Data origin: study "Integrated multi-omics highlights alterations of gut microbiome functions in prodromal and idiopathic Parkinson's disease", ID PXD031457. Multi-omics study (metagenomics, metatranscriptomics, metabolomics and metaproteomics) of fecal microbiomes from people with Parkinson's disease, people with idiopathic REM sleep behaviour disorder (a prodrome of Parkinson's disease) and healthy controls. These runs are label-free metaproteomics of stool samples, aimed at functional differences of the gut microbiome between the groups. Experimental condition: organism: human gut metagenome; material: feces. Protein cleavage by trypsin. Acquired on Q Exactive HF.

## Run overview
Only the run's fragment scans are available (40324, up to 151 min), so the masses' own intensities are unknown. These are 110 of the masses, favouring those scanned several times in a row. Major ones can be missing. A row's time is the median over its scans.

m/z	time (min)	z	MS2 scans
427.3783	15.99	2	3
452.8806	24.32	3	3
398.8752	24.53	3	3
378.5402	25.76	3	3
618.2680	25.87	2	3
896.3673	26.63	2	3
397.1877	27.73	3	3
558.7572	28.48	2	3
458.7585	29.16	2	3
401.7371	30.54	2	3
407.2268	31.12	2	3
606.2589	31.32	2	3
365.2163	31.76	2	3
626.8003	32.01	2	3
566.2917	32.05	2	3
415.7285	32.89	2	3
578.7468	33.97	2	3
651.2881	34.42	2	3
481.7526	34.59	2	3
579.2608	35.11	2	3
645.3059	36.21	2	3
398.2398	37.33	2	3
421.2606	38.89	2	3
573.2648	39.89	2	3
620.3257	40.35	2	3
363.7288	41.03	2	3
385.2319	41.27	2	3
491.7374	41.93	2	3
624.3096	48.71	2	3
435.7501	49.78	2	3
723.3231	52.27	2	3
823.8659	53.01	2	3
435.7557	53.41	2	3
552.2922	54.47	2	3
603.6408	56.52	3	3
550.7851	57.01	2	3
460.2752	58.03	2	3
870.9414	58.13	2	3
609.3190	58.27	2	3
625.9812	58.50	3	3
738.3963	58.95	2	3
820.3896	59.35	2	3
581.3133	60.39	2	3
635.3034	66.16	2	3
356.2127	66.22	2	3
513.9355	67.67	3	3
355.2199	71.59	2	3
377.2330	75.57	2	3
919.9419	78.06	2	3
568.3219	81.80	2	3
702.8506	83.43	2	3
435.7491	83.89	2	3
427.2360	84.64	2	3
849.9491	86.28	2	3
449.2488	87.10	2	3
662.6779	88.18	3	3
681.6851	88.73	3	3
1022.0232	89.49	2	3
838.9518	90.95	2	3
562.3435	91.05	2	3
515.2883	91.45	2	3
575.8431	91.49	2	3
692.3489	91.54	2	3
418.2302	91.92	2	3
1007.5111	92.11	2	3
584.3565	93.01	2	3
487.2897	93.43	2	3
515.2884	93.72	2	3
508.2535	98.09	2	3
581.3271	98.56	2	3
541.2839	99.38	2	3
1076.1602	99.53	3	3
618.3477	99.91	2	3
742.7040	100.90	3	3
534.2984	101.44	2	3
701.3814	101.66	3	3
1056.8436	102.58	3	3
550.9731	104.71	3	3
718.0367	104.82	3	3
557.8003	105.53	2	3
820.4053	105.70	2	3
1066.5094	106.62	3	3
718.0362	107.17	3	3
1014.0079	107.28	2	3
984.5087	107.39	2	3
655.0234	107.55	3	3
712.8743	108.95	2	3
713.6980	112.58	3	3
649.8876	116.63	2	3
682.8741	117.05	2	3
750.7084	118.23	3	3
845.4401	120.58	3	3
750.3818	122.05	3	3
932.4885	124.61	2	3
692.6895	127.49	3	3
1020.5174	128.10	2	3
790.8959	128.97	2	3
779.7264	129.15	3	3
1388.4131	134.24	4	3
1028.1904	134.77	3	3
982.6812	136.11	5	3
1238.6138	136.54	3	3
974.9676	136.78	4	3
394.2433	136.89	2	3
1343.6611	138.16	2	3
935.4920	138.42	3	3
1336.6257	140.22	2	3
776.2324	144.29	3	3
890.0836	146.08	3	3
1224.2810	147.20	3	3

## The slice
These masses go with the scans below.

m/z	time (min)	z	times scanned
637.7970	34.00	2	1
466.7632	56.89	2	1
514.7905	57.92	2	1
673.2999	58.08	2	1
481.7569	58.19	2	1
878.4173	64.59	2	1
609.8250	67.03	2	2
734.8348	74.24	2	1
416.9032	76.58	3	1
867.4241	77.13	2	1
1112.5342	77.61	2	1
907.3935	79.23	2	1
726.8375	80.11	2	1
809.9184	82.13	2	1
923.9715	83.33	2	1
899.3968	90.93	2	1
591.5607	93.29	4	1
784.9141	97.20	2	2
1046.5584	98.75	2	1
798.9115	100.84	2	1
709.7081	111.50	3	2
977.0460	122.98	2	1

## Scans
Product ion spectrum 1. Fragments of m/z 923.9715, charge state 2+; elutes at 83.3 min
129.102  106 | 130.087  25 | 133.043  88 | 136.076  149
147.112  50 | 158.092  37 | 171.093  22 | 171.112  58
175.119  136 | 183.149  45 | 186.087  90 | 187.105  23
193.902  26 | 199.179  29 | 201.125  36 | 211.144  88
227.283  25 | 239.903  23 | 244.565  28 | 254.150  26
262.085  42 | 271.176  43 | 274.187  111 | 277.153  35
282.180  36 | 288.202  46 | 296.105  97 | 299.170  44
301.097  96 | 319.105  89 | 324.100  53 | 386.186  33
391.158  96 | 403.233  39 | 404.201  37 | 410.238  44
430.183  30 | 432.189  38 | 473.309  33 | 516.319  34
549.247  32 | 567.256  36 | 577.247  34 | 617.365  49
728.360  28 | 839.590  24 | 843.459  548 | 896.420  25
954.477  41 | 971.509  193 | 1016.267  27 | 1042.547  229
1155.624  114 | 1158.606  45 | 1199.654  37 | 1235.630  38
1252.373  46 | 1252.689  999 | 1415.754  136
Matched peaks: 175.119 y1, 274.187 y2, 403.233 y3, 516.319 y4, 617.365 y5, 843.459 y7, 971.509 y8, 1042.547 y9, 1155.624 y10, 1252.689 y11, 1415.754 y12, 171.112 b2, 432.189 b4, 158.092 y1-NH3, 954.477 y8-NH3, 1235.630 y11-NH3, 254.150 b3-H2O, 577.247 b5-H2O, 404.201 a4, 183.149 internal PL-CO, 211.144 internal PL, 262.085 internal TC(+57.02), 282.180 internal PLA, 296.105 internal C(+57.02)Y-CO, 301.097 internal GTC(+57.02)-H2O, 319.105 internal GTC(+57.02), 324.100 internal C(+57.02)Y, 410.238 internal PLAQ, 133.043 imm. C(cam), 136.076 imm. Y
Proposed sequence: IGTC(+57.02)YPLAQPETIEVR
Confidence: almost certain
Runners-up: none found

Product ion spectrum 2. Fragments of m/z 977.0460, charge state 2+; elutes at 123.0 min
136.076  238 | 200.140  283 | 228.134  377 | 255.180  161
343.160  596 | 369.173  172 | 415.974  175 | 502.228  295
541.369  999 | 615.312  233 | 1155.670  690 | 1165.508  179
Matched peaks: 541.369 y5, 1155.670 y11, 228.134 b2, 343.160 b3, 200.140 a2, 502.228 internal PGAFE, 615.312 internal PGAFEI
Proposed sequence: NIDVAWVPGAFEIPLIAK
Confidence: about even
Runners-up: none found

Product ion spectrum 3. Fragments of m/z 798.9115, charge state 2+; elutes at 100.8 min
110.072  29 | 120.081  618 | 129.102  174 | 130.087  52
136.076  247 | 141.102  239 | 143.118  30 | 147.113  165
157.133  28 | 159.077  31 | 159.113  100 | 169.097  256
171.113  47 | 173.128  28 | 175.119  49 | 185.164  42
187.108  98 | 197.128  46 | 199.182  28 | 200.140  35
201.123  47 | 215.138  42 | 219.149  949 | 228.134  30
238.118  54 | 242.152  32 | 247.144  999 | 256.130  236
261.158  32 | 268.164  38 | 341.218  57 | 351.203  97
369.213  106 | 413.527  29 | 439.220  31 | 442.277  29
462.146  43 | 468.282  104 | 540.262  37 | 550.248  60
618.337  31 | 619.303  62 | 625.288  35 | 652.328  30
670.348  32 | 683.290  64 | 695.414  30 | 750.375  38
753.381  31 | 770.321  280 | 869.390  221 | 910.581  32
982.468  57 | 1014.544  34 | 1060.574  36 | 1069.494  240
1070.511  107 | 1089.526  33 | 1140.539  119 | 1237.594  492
Matched peaks: 147.113 y1, 439.220 y3, 683.290 y5, 770.321 y6, 869.390 y7, 982.468 y8, 1069.494 y9, 1140.539 y10, 1237.594 y11, 619.303 y11^2+, 247.144 b2, 129.102 y1-H2O, 130.087 y1-NH3, 550.248 y4-H2O, 219.149 a2, 141.102 internal PA-CO, 159.077 internal AS, 159.113 internal VS-CO, 169.097 internal PA, 173.128 internal SL-CO, 187.108 internal VS, 201.123 internal SL, 238.118 internal PAS-H2O, 256.130 internal PAS, 261.158 internal FI, 369.213 internal IPAS, 468.282 internal PASLV, 120.081 imm. F, 136.076 imm. Y, 1070.511 y9 isotope
Proposed sequence: VFIPASLVSDT(+27.99)YEK
Confidence: about even
Runners-up: VFIPASLVS(+27.99)DTYEK (less likely)
Too few site-determining ions to place the modification firmly.

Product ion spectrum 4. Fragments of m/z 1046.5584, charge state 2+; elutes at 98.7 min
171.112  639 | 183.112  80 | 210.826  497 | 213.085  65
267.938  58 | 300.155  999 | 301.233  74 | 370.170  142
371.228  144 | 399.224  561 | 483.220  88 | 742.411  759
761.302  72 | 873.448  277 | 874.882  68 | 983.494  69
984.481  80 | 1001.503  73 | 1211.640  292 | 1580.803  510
Matched peaks: 742.411 y7, 873.448 y8, 1001.503 y9, 1211.640 y11, 1580.803 y15, 171.112 b2, 300.155 b3, 399.224 b4, 371.228 y3-NH3, 983.494 y9-H2O, 984.481 y9-NH3, 370.170 internal PTGN, 483.220 internal PAGEQ
Proposed sequence: GLEVIPTGNPIQMPAGEQIK
Confidence: highly likely
Runners-up: none found

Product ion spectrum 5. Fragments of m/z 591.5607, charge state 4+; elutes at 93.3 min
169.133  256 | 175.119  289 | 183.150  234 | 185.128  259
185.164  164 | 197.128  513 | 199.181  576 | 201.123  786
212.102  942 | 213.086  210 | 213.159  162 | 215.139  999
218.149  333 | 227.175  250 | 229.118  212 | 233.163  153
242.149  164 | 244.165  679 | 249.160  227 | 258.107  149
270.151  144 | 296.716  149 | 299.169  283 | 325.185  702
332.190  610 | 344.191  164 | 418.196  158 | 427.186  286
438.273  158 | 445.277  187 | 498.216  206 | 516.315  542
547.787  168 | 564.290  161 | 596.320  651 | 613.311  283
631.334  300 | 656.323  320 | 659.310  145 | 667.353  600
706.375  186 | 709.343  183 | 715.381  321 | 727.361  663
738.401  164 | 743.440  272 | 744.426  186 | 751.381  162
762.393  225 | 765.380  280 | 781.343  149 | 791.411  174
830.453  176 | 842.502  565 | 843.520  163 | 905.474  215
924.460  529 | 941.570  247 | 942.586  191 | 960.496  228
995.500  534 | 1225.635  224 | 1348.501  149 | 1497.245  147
Matched peaks: 218.149 y2, 332.190 y3, 445.277 y4, 516.315 y5, 631.334 y6, 744.426 y7, 960.496 y9, 613.311 y11^2+, 762.393 y14^2+, 656.323 b6, 727.361 b7, 924.460 b17^2+, 201.123 y2-NH3, 709.343 b7-H2O, 299.169 internal AIN, 427.186 internal PDVD, 498.216 internal PDVDA
Proposed sequence: KTPDVDAINALHQSELDALNAK
Confidence: almost certain
Runners-up: none found

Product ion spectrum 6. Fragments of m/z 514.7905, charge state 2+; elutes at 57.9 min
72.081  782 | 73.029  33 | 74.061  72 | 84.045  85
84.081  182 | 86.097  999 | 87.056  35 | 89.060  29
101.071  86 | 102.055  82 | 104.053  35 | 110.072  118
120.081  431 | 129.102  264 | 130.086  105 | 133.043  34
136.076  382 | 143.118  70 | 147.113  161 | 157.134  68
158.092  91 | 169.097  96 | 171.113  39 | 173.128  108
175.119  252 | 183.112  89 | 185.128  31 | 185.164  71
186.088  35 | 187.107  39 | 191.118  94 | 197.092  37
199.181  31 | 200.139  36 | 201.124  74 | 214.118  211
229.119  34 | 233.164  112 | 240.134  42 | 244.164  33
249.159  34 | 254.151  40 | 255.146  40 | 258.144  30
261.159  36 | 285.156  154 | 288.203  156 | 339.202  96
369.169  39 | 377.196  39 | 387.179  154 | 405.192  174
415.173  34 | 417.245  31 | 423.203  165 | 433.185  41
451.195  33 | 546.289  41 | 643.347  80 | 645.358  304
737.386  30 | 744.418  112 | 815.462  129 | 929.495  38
Matched peaks: 175.119 y1, 288.203 y2, 417.245 y3, 546.289 y4, 645.358 y5, 744.418 y6, 815.462 y7, 214.118 b2, 285.156 b3, 158.092 y1-NH3, 197.092 b2-NH3, 143.118 internal AV-CO, 171.113 internal AV, 186.088 internal NA, 201.124 internal VE-CO, 229.119 internal VE, 72.081 imm. V, 84.045 imm. E-H2O, 86.097 imm. L/I, 87.056 imm. N, 102.055 imm. E
Proposed sequence: VNAVVEELR
Confidence: almost certain
Runners-up: none found

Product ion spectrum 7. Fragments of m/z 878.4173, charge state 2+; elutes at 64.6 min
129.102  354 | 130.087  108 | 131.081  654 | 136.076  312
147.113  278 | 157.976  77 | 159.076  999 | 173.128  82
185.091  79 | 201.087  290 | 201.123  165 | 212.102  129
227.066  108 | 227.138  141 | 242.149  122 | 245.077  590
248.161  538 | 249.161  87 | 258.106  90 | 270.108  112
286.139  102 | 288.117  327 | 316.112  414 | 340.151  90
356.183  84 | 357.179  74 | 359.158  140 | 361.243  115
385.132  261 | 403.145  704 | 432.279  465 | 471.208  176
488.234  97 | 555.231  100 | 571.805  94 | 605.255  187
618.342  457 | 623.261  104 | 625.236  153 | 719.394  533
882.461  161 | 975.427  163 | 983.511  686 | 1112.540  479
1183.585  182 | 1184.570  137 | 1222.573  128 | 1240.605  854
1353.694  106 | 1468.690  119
Matched peaks: 147.113 y1, 248.161 y2, 361.243 y3, 432.279 y4, 618.342 y6, 719.394 y7, 882.461 y8, 983.511 y9, 1112.540 y10, 1183.585 y11, 1240.605 y12, 1353.694 y13, 1468.690 y14, 159.076 b2, 288.117 b3, 403.145 b4, 129.102 y1-H2O, 130.087 y1-NH3, 1222.573 y12-H2O, 270.108 b3-H2O, 385.132 b4-H2O, 555.231 b6-H2O, 131.081 a2, 201.087 internal AE, 227.066 internal ED-H2O, 242.149 internal LGA, 245.077 internal ED, 258.106 internal GAE, 286.139 internal DLG, 316.112 internal AED, 357.179 internal DLGA, 359.158 internal GAET, 136.076 imm. Y, 249.161 y2 isotope, 1184.570 y11 isotope
Proposed sequence: SAEDLGAETYTGEAITK
Confidence: almost certain
Runners-up: none found

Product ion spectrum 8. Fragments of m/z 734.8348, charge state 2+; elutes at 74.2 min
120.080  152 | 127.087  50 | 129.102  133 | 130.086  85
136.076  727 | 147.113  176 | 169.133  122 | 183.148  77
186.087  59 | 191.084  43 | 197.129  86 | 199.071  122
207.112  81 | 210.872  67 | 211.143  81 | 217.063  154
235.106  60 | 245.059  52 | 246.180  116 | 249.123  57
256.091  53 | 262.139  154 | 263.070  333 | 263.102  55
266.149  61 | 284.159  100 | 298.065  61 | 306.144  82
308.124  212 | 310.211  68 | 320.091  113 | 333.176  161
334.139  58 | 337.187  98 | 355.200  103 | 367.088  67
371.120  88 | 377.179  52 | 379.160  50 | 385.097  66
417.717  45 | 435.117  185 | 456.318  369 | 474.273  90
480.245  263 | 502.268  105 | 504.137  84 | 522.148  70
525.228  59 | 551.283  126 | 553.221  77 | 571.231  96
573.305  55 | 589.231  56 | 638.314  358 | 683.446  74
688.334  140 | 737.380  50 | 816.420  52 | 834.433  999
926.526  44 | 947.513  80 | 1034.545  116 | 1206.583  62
Matched peaks: 147.113 y1, 262.139 y2, 333.176 y3, 480.245 y4, 551.283 y5, 638.314 y6, 737.380 y7, 834.433 y8, 417.717 y8^2+, 947.513 y9, 1034.545 y10, 263.070 b2, 320.091 b3, 435.117 b4, 522.148 b5, 129.102 y1-H2O, 130.086 y1-NH3, 816.420 y8-H2O, 199.071 b2-CH4SO, 245.059 b2-H2O, 256.091 b3-CH4SO, 371.120 b4-CH4SO, 504.137 b5-H2O, 571.231 b6-CH4SO, 169.133 internal PV-CO, 183.148 internal LP-CO, 197.129 internal PV, 211.143 internal LP, 266.149 internal PVS-H2O, 284.159 internal PVS, 306.144 internal SAF, 310.211 internal LPV, 334.139 internal FAD, 355.200 internal PVSA, 377.179 internal SAFA, 502.268 internal PVSAF, 573.305 internal PVSAFA, 120.080 imm. F
Proposed sequence: M(+15.99)DGDSLPVSAFADK
Confidence: almost certain
Runners-up: none found

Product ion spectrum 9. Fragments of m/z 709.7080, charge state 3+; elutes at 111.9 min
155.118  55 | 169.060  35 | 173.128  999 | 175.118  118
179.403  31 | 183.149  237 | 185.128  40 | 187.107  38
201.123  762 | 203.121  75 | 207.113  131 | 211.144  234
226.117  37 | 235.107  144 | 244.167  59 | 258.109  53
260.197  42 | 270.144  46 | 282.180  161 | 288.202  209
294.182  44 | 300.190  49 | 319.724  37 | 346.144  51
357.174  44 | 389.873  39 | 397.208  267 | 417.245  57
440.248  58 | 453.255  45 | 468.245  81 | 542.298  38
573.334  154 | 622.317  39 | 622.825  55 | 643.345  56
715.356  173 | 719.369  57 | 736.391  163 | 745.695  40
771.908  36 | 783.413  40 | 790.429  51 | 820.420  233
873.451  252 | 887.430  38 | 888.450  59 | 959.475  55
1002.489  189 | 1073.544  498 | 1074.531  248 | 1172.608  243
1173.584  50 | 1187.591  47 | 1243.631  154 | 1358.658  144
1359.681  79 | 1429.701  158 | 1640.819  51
Matched peaks: 175.118 y1, 288.202 y2, 417.245 y3, 573.334 y5, 736.391 y6, 873.451 y7, 1002.489 y8, 1073.544 y9, 1172.608 y10, 1243.631 y11, 622.317 y11^2+, 1358.658 y12, 1429.701 y13, 715.356 y13^2+, 771.908 y14^2+, 820.420 y15^2+, 201.123 b2, 300.190 b3, 719.369 y6-NH3, 282.180 b3-H2O, 173.128 a2, 183.149 internal PL-CO, 185.128 internal LA, 187.107 internal VS, 211.144 internal PL, 258.109 internal ADA, 357.174 internal ADAV, 397.208 internal PLAD, 468.245 internal PLADA, 622.825 y11^2+ isotope, 1074.531 y9 isotope, 1359.681 y12 isotope
Proposed sequence: SIVSTPLADAVAEHYGVELR
Confidence: almost certain
Runners-up: none found

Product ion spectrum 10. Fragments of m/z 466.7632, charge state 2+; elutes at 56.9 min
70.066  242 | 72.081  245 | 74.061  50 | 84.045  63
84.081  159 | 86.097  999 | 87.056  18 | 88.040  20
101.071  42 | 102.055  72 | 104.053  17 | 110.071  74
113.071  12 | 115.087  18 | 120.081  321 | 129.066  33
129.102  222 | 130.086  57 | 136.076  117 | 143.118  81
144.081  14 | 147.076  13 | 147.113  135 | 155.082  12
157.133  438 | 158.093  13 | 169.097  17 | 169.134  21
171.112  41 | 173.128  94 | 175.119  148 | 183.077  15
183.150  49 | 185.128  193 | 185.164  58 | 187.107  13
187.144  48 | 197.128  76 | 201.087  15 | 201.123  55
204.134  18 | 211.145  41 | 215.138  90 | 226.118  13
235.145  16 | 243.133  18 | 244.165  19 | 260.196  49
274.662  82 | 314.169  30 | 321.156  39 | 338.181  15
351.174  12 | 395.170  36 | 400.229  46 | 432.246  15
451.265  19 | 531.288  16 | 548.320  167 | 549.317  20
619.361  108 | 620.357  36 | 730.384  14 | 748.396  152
Matched peaks: 175.119 y1, 338.181 y2, 451.265 y3, 548.320 y4, 274.662 y4^2+, 619.361 y5, 748.396 y6, 185.128 b2, 314.169 b3, 158.093 y1-NH3, 321.156 y2-NH3, 531.288 y4-NH3, 730.384 y6-H2O, 157.133 a2, 169.097 internal AP, 183.077 internal EA-H2O, 183.150 internal PL-CO, 201.087 internal EA, 211.145 internal PL, 215.138 internal LE-CO, 243.133 internal LE, 70.066 imm. P, 84.045 imm. E-H2O, 86.097 imm. L/I, 102.055 imm. E, 136.076 imm. Y, 549.317 y4 isotope, 620.357 y5 isotope
Proposed sequence: ALEAPLYR
Confidence: highly likely
Runners-up: none found

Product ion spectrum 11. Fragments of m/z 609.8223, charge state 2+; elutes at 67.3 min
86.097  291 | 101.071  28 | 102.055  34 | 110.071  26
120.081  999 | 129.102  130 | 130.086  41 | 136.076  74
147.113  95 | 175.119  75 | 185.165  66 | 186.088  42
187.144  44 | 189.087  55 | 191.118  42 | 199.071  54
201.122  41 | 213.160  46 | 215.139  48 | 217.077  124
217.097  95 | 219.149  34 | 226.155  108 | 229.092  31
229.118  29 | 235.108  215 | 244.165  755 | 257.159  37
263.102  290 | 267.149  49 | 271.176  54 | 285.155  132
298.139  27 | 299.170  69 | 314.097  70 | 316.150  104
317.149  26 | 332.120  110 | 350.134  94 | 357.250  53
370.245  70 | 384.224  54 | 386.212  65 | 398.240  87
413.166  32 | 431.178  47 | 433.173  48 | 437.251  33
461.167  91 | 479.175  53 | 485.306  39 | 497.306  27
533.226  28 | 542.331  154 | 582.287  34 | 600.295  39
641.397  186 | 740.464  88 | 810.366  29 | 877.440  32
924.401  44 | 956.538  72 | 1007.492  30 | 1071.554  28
Matched peaks: 147.113 y1, 244.165 y2, 357.250 y3, 485.306 y5, 542.331 y6, 641.397 y7, 740.464 y8, 956.538 y10, 1071.554 y11, 263.102 b2, 350.134 b3, 479.175 b4, 129.102 y1-H2O, 130.086 y1-NH3, 226.155 y2-H2O, 332.120 b3-H2O, 461.167 b4-H2O, 235.108 a2, 186.088 internal GGA, 201.122 internal EV-CO, 229.118 internal EV, 285.155 internal VGGA, 298.139 internal SEV-H2O, 299.170 internal GGAI, 316.150 internal SEV, 431.178 internal DSEV, 86.097 imm. L/I, 102.055 imm. E, 120.081 imm. F, 317.149 internal SEV isotope
Proposed sequence: FDSEVVGGAIPK
Confidence: almost certain
Runners-up: none found

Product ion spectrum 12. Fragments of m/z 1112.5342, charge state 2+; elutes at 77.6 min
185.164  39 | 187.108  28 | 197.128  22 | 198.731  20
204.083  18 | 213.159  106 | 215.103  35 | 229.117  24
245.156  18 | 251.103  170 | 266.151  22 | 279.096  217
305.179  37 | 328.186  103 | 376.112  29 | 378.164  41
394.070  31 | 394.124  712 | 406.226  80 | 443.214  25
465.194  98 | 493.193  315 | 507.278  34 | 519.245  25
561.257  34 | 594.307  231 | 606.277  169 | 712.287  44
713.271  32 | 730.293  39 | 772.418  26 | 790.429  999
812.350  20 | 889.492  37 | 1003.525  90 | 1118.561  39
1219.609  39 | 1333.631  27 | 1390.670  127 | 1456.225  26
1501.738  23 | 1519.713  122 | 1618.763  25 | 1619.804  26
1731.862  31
Matched peaks: 305.179 y3, 406.226 y4, 507.278 y5, 594.307 y6, 790.429 y8, 889.492 y9, 1003.525 y10, 1118.561 y11, 1219.609 y12, 1333.631 y13, 1390.670 y14, 1519.713 y15, 1618.763 y16, 1731.862 y17, 279.096 b2, 394.124 b3, 493.193 b4, 606.277 b5, 772.418 y8-H2O, 376.112 b3-H2O, 251.103 a2, 465.194 a4, 185.164 internal VL-CO, 187.108 internal VS, 197.128 internal VP, 213.159 internal VL, 215.103 internal DV, 229.117 internal VE, 328.186 internal DVL, 378.164 internal YDV
Proposed sequence: DYDVLVEGNTDNVPVSTTSAK
Confidence: almost certain
Runners-up: none found

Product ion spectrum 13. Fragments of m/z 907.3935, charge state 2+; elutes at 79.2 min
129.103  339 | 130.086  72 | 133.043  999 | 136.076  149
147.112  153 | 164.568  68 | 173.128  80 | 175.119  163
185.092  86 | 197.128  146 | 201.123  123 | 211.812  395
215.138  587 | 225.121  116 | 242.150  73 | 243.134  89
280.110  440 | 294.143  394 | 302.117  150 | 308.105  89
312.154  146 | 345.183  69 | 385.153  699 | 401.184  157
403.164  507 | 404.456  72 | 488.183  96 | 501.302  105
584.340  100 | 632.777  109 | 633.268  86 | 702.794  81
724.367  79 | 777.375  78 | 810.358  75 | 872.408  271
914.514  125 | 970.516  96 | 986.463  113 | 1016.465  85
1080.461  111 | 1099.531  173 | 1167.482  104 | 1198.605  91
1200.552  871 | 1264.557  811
Matched peaks: 147.112 y1, 501.302 y5, 777.375 y7, 1080.461 y10, 1167.482 y11, 1264.557 y12, 632.777 y12^2+, 243.134 b2, 403.164 b3, 129.103 y1-H2O, 130.086 y1-NH3, 584.340 y6-CH4SO, 1016.465 y10-CH4SO, 1200.552 y12-CH4SO, 225.121 b2-H2O, 385.153 b3-H2O, 215.138 a2, 302.117 internal M(+15.99)GP, 401.184 internal M(+15.99)GPV, 488.183 internal PSGMD, 133.043 imm. C(cam), 633.268 y12^2+ isotope
Proposed sequence: EIC(+57.02)FPSGMDEM(+15.99)GPVTK
Confidence: highly likely
Runners-up: EIC(+57.02)FPSGM(+15.99)DEMGPVTK (less likely)
Too few site-determining ions to place the modification firmly.

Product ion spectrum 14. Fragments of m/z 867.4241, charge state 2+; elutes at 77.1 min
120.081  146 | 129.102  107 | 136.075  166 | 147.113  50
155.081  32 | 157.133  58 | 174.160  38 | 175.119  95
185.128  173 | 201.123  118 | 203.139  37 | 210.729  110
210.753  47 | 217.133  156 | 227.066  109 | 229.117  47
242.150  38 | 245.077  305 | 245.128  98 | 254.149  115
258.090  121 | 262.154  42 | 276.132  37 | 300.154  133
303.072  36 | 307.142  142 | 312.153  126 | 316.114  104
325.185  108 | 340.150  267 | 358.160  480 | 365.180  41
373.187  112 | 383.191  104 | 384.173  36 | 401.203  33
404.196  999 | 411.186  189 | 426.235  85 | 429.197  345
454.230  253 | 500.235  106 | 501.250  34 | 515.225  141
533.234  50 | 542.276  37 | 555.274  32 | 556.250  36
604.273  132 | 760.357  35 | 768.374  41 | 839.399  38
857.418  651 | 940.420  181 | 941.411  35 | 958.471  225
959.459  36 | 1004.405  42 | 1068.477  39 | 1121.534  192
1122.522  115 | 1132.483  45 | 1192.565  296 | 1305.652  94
Matched peaks: 147.113 y1, 307.142 y2, 404.196 y3, 533.234 y4, 604.273 y5, 760.357 y7, 857.418 y8, 958.471 y9, 1121.534 y10, 1192.565 y11, 1305.652 y12, 245.077 b2, 358.160 b3, 429.197 b4, 542.276 b5, 129.102 y1-H2O, 515.225 y4-H2O, 839.399 y8-H2O, 227.066 b2-H2O, 340.150 b3-H2O, 411.186 b4-H2O, 401.203 a4, 155.081 internal PG, 157.133 internal LA-CO, 185.128 internal LA, 201.123 internal DL-CO, 229.117 internal DL, 254.149 internal PGV, 258.090 internal PC(+57.02), 300.154 internal DLA, 325.185 internal PGVA, 454.230 internal PGVAE, 136.075 imm. Y, 959.459 y9 isotope, 1122.522 y10 isotope
Proposed sequence: EDLAIAYTPGVAEPC(+57.02)K
Confidence: almost certain
Runners-up: none found

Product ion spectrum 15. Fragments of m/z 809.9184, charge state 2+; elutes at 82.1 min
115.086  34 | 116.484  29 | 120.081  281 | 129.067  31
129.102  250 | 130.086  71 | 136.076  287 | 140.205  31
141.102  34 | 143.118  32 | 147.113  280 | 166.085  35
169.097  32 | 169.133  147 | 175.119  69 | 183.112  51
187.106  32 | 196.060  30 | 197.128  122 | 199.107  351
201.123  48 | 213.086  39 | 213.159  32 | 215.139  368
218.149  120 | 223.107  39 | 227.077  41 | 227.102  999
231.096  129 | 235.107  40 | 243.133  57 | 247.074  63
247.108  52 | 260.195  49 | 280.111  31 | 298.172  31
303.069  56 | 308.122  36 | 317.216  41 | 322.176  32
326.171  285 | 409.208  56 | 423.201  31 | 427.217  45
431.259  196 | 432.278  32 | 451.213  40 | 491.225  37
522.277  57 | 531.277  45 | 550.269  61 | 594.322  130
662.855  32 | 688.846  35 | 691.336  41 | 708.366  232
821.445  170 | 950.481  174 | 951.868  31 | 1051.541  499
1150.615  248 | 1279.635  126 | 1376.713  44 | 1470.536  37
Matched peaks: 147.113 y1, 218.149 y2, 317.216 y3, 431.259 y5, 594.322 y6, 708.366 y7, 821.445 y8, 950.481 y9, 1051.541 y10, 1150.615 y11, 1279.635 y12, 1376.713 y13, 688.846 y13^2+, 243.133 b2, 129.102 y1-H2O, 130.086 y1-NH3, 201.123 y2-NH3, 691.336 y7-NH3, 322.176 b3-H2O, 451.213 b4-H2O, 215.139 a2, 199.107 internal PE-CO, 213.086 internal TE-H2O, 227.102 internal PE, 231.096 internal TE, 326.171 internal PEV, 427.217 internal PEVT, 136.076 imm. Y
Proposed sequence: ELPEVTEINYGGVAK
Confidence: almost certain
Runners-up: none found

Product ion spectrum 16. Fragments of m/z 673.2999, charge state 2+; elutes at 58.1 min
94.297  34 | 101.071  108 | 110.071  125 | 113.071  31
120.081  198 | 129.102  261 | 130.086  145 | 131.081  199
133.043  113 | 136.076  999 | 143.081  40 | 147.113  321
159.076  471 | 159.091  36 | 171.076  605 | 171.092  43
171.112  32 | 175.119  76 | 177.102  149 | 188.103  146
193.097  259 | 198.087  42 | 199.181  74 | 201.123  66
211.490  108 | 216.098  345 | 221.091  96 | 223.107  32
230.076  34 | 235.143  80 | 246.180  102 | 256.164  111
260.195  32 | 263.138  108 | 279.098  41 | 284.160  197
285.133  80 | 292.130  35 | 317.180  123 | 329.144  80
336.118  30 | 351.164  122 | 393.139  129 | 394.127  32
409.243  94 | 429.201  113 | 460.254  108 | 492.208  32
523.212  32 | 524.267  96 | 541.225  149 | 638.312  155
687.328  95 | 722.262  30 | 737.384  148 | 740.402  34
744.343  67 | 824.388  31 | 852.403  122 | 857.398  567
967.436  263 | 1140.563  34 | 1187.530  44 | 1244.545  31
Matched peaks: 147.113 y1, 246.180 y2, 409.243 y3, 524.267 y4, 852.403 y7, 967.436 y8, 1187.530 y10, 1244.545 y11, 159.076 b2, 216.098 b3, 129.102 y1-H2O, 130.086 y1-NH3, 198.087 b3-H2O, 131.081 a2, 188.103 a3, 329.144 internal DNV, 336.118 internal GYD, 393.139 internal YDN, 394.127 internal DDY, 492.208 internal YDNV, 136.076 imm. Y
Proposed sequence: TGGYDNVDDYVK
Confidence: almost certain
Runners-up: none found

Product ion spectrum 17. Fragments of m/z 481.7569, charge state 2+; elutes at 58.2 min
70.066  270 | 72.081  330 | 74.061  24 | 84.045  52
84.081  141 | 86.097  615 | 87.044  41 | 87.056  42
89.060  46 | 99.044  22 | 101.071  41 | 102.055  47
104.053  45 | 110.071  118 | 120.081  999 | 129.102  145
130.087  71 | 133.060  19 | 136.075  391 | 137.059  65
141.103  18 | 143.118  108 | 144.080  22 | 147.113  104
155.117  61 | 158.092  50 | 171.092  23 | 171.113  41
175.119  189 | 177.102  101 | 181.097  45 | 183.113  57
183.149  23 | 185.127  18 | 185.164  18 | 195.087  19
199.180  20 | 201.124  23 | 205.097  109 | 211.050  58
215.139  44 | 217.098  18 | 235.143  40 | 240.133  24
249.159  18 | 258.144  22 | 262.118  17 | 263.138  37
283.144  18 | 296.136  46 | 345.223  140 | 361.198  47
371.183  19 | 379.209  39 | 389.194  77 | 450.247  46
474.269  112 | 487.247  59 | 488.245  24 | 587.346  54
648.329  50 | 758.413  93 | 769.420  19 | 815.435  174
Matched peaks: 175.119 y1, 345.223 y3, 474.269 y4, 587.346 y5, 758.413 y7, 815.435 y8, 205.097 b2, 262.118 b3, 158.092 y1-NH3, 177.102 a2, 143.118 internal GI-CO, 171.113 internal GI, 84.045 imm. E-H2O, 86.097 imm. L/I, 87.056 imm. N, 102.055 imm. E, 120.081 imm. F
Proposed sequence: FGGNLEGIR
Confidence: almost certain
Runners-up: none found

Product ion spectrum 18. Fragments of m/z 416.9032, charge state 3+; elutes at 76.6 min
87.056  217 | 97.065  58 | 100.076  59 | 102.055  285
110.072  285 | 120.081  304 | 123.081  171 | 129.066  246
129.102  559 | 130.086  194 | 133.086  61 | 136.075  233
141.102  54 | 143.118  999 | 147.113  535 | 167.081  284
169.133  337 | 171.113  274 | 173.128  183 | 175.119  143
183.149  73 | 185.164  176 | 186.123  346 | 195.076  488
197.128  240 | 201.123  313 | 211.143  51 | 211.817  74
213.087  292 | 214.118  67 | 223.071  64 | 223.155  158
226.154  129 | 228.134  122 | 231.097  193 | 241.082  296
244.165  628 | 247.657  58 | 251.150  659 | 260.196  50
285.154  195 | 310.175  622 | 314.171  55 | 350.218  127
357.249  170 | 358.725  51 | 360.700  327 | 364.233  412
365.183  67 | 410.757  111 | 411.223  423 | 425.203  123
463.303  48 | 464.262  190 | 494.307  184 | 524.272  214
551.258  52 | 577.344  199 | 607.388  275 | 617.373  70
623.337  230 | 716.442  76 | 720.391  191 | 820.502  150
Matched peaks: 147.113 y1, 244.165 y2, 357.249 y3, 494.307 y4, 247.657 y4^2+, 607.388 y5, 820.502 y7, 410.757 y7^2+, 129.102 y1-H2O, 130.086 y1-NH3, 226.154 y2-H2O, 241.082 b2-H2O, 102.055 a1, 231.097 a2, 411.223 precursor-NH3^3+, 285.154 internal GLN, 350.218 internal VIH, 364.233 internal IHL, 463.303 internal VIHL, 464.262 internal NVIH, 87.056 imm. N, 110.072 imm. H
Proposed sequence: EEGLNVIHLPK
Confidence: almost certain
Runners-up: none found

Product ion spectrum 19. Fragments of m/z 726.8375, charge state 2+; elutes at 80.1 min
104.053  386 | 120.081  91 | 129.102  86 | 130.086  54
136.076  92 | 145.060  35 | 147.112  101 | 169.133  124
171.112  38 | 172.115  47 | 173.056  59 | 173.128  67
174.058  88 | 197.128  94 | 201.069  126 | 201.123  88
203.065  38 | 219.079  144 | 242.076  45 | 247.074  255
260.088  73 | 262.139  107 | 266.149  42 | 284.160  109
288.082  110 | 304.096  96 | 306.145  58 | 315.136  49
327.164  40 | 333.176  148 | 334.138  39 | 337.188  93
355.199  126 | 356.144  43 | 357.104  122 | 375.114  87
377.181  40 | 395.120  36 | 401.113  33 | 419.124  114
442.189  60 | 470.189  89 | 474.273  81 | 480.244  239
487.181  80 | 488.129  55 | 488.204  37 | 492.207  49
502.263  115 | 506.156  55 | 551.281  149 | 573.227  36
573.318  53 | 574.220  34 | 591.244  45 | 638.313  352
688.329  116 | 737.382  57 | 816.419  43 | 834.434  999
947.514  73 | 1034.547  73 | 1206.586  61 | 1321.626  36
Compared with scan 8, the neutral mass is about 15.99 Da lighter. Shared peaks include that scan's y3, y4, y5, y6, y7, y8, y9 and y10. Moved by the same mass: that scan's b2 to 247.074, b3 to 304.096, b4 to 419.124, b5 to 506.156.
Matched peaks: 147.112 y1, 262.139 y2, 333.176 y3, 480.244 y4, 551.281 y5, 638.313 y6, 737.382 y7, 834.434 y8, 947.514 y9, 1034.547 y10, 1321.626 y13, 247.074 b2, 304.096 b3, 419.124 b4, 506.156 b5, 129.102 y1-H2O, 130.086 y1-NH3, 816.419 y8-H2O, 401.113 b4-H2O, 219.079 a2, 145.060 internal DG-CO, 169.133 internal PV-CO, 173.056 internal DG, 173.128 internal SL-CO, 197.128 internal PV, 201.123 internal SL, 203.065 internal DS, 242.076 internal GDS-H2O, 260.088 internal GDS, 266.149 internal PVS-H2O, 284.160 internal PVS, 288.082 internal DGD, 306.145 internal SAF, 334.138 internal FAD, 355.199 internal PVSA, 375.114 internal DGDS, 377.181 internal SAFA, 502.263 internal PVSAF, 104.053 imm. M, 120.081 imm. F
Proposed sequence: MDGDSLPVSAFADK
Confidence: almost certain
Runners-up: none found

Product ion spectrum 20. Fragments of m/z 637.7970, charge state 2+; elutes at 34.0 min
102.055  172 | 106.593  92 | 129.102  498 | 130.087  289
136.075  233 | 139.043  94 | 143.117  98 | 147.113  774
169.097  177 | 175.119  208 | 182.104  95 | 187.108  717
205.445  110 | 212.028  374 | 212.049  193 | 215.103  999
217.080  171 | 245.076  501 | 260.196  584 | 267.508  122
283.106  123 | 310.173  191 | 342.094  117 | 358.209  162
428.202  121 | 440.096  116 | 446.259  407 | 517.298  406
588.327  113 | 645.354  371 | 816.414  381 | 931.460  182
Matched peaks: 147.113 y1, 260.196 y2, 517.298 y5, 588.327 y6, 645.354 y7, 816.414 y9, 931.460 y10, 215.103 b2, 129.102 y1-H2O, 130.087 y1-NH3, 187.108 a2, 217.080 internal DE-CO, 245.076 internal DE, 102.055 imm. E
Proposed sequence: VDEDGNGAEAGLK
Confidence: almost certain
Runners-up: none found

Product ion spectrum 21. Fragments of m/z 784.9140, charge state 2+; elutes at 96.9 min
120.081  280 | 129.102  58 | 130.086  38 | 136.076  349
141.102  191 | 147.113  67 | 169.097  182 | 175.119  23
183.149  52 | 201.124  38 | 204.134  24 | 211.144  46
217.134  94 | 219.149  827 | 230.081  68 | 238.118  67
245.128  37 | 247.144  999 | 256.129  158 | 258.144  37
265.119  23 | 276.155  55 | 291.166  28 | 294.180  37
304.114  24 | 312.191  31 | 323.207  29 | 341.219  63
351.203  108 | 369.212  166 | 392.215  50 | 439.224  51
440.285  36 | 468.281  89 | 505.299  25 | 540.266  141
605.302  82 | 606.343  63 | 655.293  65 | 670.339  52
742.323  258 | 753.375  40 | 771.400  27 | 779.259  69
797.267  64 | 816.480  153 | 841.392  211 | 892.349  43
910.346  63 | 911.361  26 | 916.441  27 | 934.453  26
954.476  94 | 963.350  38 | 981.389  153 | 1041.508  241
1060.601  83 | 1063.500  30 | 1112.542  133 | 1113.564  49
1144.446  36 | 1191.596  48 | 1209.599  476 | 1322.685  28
Matched peaks: 147.113 y1, 276.155 y2, 540.266 y4, 655.293 y5, 742.323 y6, 841.392 y7, 954.476 y8, 1041.508 y9, 1112.542 y10, 1209.599 y11, 605.302 y11^2+, 1322.685 y12, 247.144 b2, 129.102 y1-H2O, 130.086 y1-NH3, 258.144 y2-H2O, 1191.596 y11-H2O, 219.149 a2, 141.102 internal PA-CO, 169.097 internal PA, 183.149 internal IP-CO, 201.124 internal SL, 211.144 internal IP, 238.118 internal PAS-H2O, 256.129 internal PAS, 265.119 internal TY, 304.114 internal SDT, 369.212 internal IPAS, 468.281 internal PASLV, 120.081 imm. F, 136.076 imm. Y, 1113.564 y10 isotope
Proposed sequence: VFIPASLVSDTYEK
Confidence: almost certain
Runners-up: none found

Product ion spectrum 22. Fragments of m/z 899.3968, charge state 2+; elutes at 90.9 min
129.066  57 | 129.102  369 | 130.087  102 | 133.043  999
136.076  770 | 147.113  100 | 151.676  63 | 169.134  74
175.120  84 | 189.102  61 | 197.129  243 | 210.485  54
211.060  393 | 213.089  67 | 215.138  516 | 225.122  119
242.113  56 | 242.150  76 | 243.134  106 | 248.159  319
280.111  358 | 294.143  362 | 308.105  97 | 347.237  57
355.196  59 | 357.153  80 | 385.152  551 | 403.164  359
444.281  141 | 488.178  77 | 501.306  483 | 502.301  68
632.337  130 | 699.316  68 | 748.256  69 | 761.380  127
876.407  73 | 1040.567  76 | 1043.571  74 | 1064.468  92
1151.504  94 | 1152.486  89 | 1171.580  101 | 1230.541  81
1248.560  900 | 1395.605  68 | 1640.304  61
Compared with scan 13, this peptide measures about 15.99 Da lighter. Shared peaks include that scan's b2, b3, y1 and y5. Moved by the same mass: that scan's y7 to 761.380, y10 to 1064.468, y11 to 1151.504, y12 to 1248.560.
Matched peaks: 147.113 y1, 248.159 y2, 444.281 y4, 501.306 y5, 632.337 y6, 761.380 y7, 876.407 y8, 1064.468 y10, 1151.504 y11, 1248.560 y12, 1395.605 y13, 243.134 b2, 403.164 b3, 129.102 y1-H2O, 130.087 y1-NH3, 1230.541 y12-H2O, 225.122 b2-H2O, 385.152 b3-H2O, 215.138 a2, 169.134 internal PV-CO, 197.129 internal PV, 242.113 internal PSG, 280.111 internal C(+57.02)F-CO, 308.105 internal C(+57.02)F, 355.196 internal GPVT, 488.178 internal PSGMD, 133.043 imm. C(cam), 502.301 y5 isotope
Proposed sequence: EIC(+57.02)FPSGMDEMGPVTK
Confidence: almost certain
Runners-up: none found

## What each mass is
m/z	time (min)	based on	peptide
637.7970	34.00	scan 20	VDEDGNGAEAGLK
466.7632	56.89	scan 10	ALEAPLYR
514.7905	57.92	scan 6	VNAVVEELR
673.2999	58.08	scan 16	TGGYDNVDDYVK
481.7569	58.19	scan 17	FGGNLEGIR
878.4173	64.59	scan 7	SAEDLGAETYTGEAITK
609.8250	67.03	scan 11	FDSEVVGGAIPK
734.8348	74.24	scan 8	M(+15.99)DGDSLPVSAFADK
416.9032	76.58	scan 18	EEGLNVIHLPK
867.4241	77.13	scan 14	EDLAIAYTPGVAEPC(+57.02)K
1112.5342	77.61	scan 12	DYDVLVEGNTDNVPVSTTSAK
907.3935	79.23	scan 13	EIC(+57.02)FPSGMDEM(+15.99)GPVTK (site uncertain)
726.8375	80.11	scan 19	MDGDSLPVSAFADK
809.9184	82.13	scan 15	ELPEVTEINYGGVAK
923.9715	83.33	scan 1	IGTC(+57.02)YPLAQPETIEVR
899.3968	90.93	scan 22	EIC(+57.02)FPSGMDEMGPVTK
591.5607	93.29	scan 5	KTPDVDAINALHQSELDALNAK
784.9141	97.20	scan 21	VFIPASLVSDTYEK
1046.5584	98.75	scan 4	GLEVIPTGNPIQMPAGEQIK
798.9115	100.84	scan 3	VFIPASLVSDT(+27.99)YEK (site uncertain)
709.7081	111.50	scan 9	SIVSTPLADAVAEHYGVELR
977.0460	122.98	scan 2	NIDVAWVPGAFEIPLIAK (uncertain)